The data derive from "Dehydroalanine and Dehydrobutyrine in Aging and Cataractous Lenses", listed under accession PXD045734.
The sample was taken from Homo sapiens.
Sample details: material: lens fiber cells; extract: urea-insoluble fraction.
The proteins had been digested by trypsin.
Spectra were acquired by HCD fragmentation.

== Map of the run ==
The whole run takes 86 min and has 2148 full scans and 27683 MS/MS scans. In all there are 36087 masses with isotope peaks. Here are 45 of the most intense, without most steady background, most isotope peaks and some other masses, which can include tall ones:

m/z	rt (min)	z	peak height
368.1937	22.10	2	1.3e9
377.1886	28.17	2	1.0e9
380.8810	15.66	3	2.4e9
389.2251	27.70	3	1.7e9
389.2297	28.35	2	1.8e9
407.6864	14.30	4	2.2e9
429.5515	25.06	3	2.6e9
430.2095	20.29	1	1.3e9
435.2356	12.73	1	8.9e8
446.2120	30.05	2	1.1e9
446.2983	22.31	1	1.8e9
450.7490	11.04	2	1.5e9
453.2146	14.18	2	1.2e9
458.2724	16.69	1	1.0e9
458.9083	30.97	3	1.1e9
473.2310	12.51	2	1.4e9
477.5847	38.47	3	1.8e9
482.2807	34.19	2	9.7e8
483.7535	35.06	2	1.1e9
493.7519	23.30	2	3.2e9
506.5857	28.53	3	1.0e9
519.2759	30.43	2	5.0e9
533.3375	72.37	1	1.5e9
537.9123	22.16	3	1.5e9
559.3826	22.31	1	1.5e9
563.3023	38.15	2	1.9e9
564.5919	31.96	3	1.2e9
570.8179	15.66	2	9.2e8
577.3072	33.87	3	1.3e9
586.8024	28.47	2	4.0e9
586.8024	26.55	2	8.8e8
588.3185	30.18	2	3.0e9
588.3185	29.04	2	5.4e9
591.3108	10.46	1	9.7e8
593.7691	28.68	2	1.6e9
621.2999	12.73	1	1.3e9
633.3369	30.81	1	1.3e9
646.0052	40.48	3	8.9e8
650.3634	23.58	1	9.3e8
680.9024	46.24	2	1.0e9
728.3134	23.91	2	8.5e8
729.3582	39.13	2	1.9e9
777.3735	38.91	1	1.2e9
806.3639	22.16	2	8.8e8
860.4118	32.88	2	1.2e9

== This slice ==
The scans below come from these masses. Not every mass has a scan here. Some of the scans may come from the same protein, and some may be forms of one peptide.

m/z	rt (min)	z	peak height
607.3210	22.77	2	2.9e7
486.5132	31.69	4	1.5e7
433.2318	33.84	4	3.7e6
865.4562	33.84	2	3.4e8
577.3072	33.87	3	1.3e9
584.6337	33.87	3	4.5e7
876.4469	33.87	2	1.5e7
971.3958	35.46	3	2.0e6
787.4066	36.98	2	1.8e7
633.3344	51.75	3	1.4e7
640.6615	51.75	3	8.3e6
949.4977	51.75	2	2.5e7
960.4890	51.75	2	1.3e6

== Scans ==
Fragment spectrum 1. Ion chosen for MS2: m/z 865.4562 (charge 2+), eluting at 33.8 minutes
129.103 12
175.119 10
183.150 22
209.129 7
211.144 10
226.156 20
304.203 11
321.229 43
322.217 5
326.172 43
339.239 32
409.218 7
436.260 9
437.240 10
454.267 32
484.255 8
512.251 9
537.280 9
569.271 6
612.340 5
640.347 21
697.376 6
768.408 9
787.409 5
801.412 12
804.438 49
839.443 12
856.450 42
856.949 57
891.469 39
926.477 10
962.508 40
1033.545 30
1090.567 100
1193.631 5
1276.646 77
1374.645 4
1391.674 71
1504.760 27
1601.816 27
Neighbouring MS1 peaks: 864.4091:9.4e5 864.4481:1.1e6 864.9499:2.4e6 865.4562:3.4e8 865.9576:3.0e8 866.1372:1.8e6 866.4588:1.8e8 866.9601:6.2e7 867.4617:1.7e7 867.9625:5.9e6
Fragment ions:
175.119 → y1
183.150 → int. PI-28
209.129 → b2-17
211.144 → int. PI
226.156 → b2
321.229 → b3-18
322.217 → b3-17
326.172 → int. PID
339.239 → b3
409.218 → y3
436.260 → b4-18
437.240 → b4-17
454.267 → b4
512.251 → int. PIDW
537.280 → y4
569.271 → int. PIDWG
640.347 → b5
697.376 → b6
768.408 → b7
787.409 → y7-17
801.412 → y15^2
804.438 → y7
839.443 → b8
856.450 → precursor-18^2
856.949 → precursor-17^2
891.469 → y8
926.477 → b9
962.508 → y9
1033.545 → y10
1090.567 → y11
1193.631 → b12
1276.646 → y12
1374.645 → y13-17
1391.674 → y13
1504.760 → y14
1601.816 → y15
Peptide call: KPIDWGAASPAVQSFR [0.99]

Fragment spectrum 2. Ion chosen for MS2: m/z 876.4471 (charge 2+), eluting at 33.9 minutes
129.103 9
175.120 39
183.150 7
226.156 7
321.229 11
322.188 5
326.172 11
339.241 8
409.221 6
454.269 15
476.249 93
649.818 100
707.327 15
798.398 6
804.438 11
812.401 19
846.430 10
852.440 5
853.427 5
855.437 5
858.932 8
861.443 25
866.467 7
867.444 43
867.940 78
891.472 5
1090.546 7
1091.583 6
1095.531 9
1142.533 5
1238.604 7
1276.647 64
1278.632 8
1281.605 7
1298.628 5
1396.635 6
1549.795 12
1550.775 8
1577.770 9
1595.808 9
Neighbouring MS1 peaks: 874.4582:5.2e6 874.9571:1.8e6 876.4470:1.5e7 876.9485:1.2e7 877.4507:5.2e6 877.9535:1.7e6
Relative to scan 1, the neutral mass is about 21.98 Da heavier. The peaks in common include scan 1's b2, b3, y1, y3, y7, y8 and y12. Shifted by that mass, divided by the ion's charge: scan 1's b4 to 476.249, y15^2 to 812.401.
Fragment ions:
175.120 → y1
226.156 → b2
321.229 → b3-18
322.188 → y2
339.241 → b3
409.221 → y3
476.249 → b4
707.327 → y13^2
804.438 → y7
812.401 → y15^2
867.444 → precursor-18^2
867.940 → precursor-17^2
891.472 → y8
1276.647 → y12
1396.635 → y13-17
1577.770 → b15
Peptide call: KPIDWGAASPAVQSFR + a sodium ion in place of a proton (+21.982 Da) (site open) [0.90]

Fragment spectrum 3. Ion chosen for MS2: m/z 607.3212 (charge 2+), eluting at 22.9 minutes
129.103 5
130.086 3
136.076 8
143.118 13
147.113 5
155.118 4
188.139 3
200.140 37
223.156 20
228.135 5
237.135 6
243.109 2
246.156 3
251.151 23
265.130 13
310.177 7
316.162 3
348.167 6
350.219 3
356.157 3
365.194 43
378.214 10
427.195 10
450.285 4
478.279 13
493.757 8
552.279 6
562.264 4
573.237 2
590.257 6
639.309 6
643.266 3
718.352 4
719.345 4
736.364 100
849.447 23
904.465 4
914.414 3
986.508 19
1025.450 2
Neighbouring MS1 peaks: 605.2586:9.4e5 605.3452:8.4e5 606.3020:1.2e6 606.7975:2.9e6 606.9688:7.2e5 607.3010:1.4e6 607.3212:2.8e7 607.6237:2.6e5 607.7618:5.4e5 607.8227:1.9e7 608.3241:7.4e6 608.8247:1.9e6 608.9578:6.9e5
Fragment ions:
129.103 → y1-18
130.086 → y1-17
136.076 → imm Y
147.113 → y1
200.140 → a2
223.156 → int. HL-28
228.135 → b2
237.135 → int. VH
243.109 → int. GGQ
251.151 → int. HL
310.177 → y2
350.219 → int. VHL
365.194 → b3
427.195 → int. PSGGQ
450.285 → a4
478.279 → b4
493.757 → y9^2
552.279 → y5
590.257 → int. PSGGQY
639.309 → y6
718.352 → y7-18
736.364 → y7
849.447 → y8
904.465 → b9
986.508 → y9
Peptide call: [+57.0215]-AVHLPSGGQYK [0.70]

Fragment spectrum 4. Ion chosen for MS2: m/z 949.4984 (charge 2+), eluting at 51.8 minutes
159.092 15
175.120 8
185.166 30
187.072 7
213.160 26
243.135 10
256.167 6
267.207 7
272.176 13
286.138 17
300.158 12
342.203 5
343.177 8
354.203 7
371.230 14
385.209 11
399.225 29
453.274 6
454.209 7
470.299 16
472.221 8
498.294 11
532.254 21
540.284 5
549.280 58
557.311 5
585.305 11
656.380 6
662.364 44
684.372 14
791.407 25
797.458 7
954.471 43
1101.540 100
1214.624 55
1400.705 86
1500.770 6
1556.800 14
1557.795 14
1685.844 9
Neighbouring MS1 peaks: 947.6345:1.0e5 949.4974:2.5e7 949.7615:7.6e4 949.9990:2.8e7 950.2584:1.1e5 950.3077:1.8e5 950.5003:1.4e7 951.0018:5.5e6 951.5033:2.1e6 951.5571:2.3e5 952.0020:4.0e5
Fragment ions:
159.092 → imm W
175.120 → y1
185.166 → a2
187.072 → int. EG
213.160 → b2
243.135 → int. LE
300.158 → int. LEG
342.203 → b3
343.177 → int. GVW
371.230 → a4
399.225 → b4
470.299 → a5
472.221 → int. EGVW
498.294 → b5
532.254 → y4-17
549.280 → y4
656.380 → a6
662.364 → y5
684.372 → b6
791.407 → y6
797.458 → b7
954.471 → y7
1101.540 → y8
1214.624 → y9
1400.705 → y10
1556.800 → y12
1557.795 → y12 M+1
1685.844 → y13
Peptide call: VLEGVWIFYELPNYR [0.99]

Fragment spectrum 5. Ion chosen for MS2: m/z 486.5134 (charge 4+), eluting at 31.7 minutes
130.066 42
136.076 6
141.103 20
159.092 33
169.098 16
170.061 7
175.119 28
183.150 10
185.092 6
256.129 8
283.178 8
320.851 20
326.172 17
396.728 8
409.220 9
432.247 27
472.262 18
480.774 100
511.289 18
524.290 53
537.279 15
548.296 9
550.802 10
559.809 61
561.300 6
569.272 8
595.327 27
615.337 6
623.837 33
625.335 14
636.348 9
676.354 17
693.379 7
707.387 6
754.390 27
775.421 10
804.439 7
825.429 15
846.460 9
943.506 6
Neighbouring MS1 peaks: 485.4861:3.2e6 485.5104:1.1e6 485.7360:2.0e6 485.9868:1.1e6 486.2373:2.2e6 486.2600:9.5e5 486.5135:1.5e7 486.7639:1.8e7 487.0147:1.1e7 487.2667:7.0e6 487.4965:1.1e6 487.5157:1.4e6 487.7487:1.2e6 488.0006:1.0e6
Fragment ions:
141.103 → int. PA-28
159.092 → imm W
169.098 → int. PA
175.119 → y1
185.092 → int. SP
256.129 → int. ASP
283.178 → b2
320.851 → y8^3
326.172 → int. PID
396.728 → y6^2
432.247 → y7^2
472.262 → y8-17^2
480.774 → y8^2
511.289 → b4
524.290 → y9^2
548.296 → y4-17
550.802 → y10-18^2
559.809 → y10^2
569.272 → int. PIDWG
595.327 → y11^2
623.837 → y12^2
676.354 → y5-17
693.379 → y5
754.390 → b6
775.421 → y6-17
825.429 → b7
846.460 → y7-17
943.506 → y8-17
Peptide call: [+57.0215]-KPIDWGAASPAVQSFRR [0.65] or K[+57.0215]PIDWGAASPAVQSFRR [0.05]
The site of the modification is ambiguous.

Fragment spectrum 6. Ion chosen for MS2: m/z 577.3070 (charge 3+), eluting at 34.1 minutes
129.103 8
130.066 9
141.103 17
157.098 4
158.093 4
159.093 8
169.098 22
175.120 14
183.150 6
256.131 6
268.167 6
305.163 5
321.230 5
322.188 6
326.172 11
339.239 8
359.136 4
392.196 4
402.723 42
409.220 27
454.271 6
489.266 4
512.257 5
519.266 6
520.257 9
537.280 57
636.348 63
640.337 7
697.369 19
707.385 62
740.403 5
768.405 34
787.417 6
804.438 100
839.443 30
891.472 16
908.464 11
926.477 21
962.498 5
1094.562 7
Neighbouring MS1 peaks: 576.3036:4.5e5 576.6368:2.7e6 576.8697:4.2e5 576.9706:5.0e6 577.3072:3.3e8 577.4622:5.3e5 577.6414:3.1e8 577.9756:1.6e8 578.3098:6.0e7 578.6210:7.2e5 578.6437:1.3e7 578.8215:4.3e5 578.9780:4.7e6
The same neutral mass as scan 1, at another charge and at about the same time. The peaks in common include that scan's b8, b9, y1, y3, y4, y7, y8 and y9.
Fragment ions:
141.103 → int. PA-28
158.093 → y1-17
159.093 → imm W
169.098 → int. PA
175.120 → y1
256.131 → int. ASP
268.167 → int. PAV
305.163 → y2-17
321.230 → b3-18
322.188 → y2
326.172 → int. PID
339.239 → b3
359.136 → int. DWG
392.196 → y3-17
402.723 → y7^2
409.220 → y3
454.271 → b4
519.266 → y4-18
520.257 → y4-17
537.280 → y4
636.348 → y5
697.369 → b6
707.385 → y6
768.405 → b7
787.417 → y7-17
804.438 → y7
839.443 → b8
891.472 → y8
908.464 → b9-18
926.477 → b9
962.498 → y9
1094.562 → b11
Peptide call: KPIDWGAASPAVQSFR [0.99]

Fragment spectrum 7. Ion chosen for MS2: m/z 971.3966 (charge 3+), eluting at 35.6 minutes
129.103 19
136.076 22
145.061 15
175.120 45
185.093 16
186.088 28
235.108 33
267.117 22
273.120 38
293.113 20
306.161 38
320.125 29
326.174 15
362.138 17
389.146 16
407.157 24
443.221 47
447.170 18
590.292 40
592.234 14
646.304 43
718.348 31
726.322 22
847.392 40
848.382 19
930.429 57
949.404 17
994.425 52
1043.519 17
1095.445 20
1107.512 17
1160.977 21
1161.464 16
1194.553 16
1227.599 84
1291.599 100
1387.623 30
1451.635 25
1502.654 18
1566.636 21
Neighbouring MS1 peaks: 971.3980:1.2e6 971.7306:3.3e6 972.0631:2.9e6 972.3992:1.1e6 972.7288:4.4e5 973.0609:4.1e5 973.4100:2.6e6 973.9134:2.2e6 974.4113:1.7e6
Fragment ions:
136.076 → imm Y
145.061 → a2
175.120 → y1
185.093 → int. PS
186.088 → int. GQ
235.108 → int. FS
273.120 → int. SGQ
293.113 → int. YE
306.161 → y2
320.125 → b3
389.146 → b4-18
407.157 → b4
443.221 → y3
590.292 → y4
592.234 → b6
646.304 → y10^2
718.348 → y5
726.322 → y11^2
847.392 → y6
930.429 → y7-64
949.404 → y15^2
994.425 → y7
1043.519 → y8-64
1095.445 → y17^2
1107.512 → y8
1160.977 → y18^2
1194.553 → y9
1227.599 → y10-64
1291.599 → y10
1387.623 → y11-64
1451.635 → y11
1502.654 → y12-64
Peptide call: GDFSGQMYETTEDC[+57.0215]PSIM[+15.9949]EQFHMR [0.99]

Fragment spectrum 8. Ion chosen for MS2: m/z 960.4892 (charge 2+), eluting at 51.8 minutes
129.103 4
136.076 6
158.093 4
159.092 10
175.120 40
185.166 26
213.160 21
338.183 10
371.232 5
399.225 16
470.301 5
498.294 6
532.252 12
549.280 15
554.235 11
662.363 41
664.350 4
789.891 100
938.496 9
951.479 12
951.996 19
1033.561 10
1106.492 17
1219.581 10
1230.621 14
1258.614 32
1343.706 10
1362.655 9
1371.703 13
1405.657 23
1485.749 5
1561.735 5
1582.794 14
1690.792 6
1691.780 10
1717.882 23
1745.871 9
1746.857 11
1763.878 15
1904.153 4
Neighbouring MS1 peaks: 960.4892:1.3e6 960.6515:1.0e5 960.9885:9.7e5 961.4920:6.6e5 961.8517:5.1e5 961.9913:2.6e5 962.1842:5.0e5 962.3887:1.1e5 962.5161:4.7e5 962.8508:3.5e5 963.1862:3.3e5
Compared with scan 4, the neutral mass is about 21.98 Da heavier. Recurring here: that scan's b2, b4, b5, y1, y4 and y5.
Fragment ions:
136.076 → imm Y
158.093 → y1-17
159.092 → imm W
175.120 → y1
185.166 → a2
213.160 → b2
338.183 → y2
371.232 → a4
399.225 → b4
470.301 → a5
498.294 → b5
532.252 → y4-17
549.280 → y4
662.363 → y5
789.891 → y12^2
951.479 → precursor-18^2
1106.492 → y8-17
1219.581 → y9-17
1230.621 → a10
1258.614 → b10
1343.706 → a11
1371.703 → b11
1405.657 → y10-17
1582.794 → b13
1690.792 → y13-17
1745.871 → b14
Peptide call: VLEGVWIFYELPNYR, carrying a sodium ion in place of a proton (+21.982 Da) at an undetermined site [0.90]

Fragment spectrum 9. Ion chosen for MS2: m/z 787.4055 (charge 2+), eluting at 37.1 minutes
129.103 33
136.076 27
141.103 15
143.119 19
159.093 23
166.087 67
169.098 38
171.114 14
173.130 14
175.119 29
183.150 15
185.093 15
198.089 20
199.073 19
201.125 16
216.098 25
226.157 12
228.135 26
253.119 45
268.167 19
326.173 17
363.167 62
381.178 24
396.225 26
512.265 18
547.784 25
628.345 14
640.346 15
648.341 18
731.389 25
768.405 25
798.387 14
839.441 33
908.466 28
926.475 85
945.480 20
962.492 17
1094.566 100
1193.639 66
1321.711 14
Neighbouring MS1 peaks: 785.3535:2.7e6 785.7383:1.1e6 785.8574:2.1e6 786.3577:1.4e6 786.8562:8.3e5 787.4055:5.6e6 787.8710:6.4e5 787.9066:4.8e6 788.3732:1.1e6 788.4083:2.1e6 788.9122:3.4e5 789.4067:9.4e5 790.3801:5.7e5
Compared with scan 1, this peptide measures about 156.10 Da lighter. The peaks in common include that scan's b2, b5, b7, b8, b9 and b12. Shifted by that mass: scan 1's y3 to 253.119 (y2 here), y4 to 381.178 (y3 here), y7 to 648.341 (y6 here).
Fragment ions:
141.103 → int. PA-28
143.119 → int. AV-28
159.093 → imm W
166.087 → y1
169.098 → int. PA
171.114 → int. AV
185.093 → int. SP
198.089 → int. QS-18
216.098 → int. QS
226.157 → b2
228.135 → int. VQ
253.119 → y2
268.167 → int. PAV
326.173 → int. PID
363.167 → y3-18
381.178 → y3
396.225 → int. PAVQ
512.265 → b10^2
547.784 → b11^2
640.346 → b5
648.341 → y6
768.405 → b7
839.441 → b8
908.466 → b9-18
926.475 → b9
1094.566 → b11
1193.639 → b12
1321.711 → b13
Peptide call: KPIDWGAASPAVQSF [0.99]

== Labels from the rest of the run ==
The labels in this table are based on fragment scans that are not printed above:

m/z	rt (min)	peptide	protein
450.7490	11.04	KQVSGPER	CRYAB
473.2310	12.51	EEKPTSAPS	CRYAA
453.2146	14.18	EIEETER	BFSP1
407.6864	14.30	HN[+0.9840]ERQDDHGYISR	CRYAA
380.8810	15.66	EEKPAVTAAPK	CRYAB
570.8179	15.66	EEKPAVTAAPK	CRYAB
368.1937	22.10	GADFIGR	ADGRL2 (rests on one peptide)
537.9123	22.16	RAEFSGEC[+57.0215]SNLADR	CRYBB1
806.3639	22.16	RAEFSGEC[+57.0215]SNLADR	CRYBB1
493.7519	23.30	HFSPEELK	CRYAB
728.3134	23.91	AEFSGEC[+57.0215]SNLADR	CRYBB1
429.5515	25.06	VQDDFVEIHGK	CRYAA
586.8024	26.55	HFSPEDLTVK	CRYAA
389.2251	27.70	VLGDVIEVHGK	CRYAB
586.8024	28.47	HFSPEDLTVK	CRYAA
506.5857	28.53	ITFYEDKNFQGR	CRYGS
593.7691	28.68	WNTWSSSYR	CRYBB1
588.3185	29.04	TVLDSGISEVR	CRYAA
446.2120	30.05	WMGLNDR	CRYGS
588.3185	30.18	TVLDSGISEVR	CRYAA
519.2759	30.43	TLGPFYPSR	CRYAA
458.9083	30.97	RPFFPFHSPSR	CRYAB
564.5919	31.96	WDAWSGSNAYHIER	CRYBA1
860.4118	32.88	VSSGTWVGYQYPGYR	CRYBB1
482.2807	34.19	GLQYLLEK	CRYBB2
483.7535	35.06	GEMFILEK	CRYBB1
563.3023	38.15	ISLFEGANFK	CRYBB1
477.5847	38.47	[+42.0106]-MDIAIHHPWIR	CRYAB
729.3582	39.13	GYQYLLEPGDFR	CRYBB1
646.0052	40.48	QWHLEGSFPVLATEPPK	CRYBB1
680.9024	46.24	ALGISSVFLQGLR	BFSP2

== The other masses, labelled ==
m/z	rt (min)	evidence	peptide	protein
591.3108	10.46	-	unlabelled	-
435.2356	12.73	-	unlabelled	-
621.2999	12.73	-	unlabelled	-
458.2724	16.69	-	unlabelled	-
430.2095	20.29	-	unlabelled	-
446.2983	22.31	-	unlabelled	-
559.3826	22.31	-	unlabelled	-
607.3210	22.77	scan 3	[+57.0215]-AVHLPSGGQYK (uncertain)	CRYGS, if the peptide is right
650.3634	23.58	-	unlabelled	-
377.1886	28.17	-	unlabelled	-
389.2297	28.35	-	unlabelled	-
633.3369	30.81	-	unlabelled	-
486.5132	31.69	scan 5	[+57.0215]-KPIDWGAASPAVQSFRR (uncertain)	CRYGS, if the peptide is right
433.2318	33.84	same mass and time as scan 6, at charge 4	KPIDWGAASPAVQSFR	CRYGS
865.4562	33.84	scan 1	KPIDWGAASPAVQSFR	CRYGS
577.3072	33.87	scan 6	KPIDWGAASPAVQSFR	CRYGS
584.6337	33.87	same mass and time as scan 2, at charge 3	KPIDWGAASPAVQSFR with a sodium ion in place of a proton (+21.982 Da); the site is not settled	CRYGS
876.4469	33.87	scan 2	KPIDWGAASPAVQSFR, carrying a sodium ion in place of a proton (+21.982 Da) at an undetermined site	CRYGS
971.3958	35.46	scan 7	GDFSGQMYETTEDC[+57.0215]PSIM[+15.9949]EQFHMR	CRYGS
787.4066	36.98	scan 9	KPIDWGAASPAVQSF	CRYGS
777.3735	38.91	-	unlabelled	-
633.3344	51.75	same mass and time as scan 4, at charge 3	VLEGVWIFYELPNYR	CRYGS
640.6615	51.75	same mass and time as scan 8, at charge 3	VLEGVWIFYELPNYR + a sodium ion in place of a proton (+21.982 Da) (site open)	CRYGS
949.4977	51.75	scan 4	VLEGVWIFYELPNYR	CRYGS
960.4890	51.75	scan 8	VLEGVWIFYELPNYR with a sodium ion in place of a proton (+21.982 Da) (unlocalised)	CRYGS
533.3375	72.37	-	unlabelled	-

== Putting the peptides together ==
- Scans 1, 2, 4, 6, 7, 8 and 9: 4 peptides of Gamma-crystallin S (CRYGS, P22914). These scans cover residues 102-125, 132-146 and 159-174 of its 178 residues. Scans 3 and 5 may belong here too.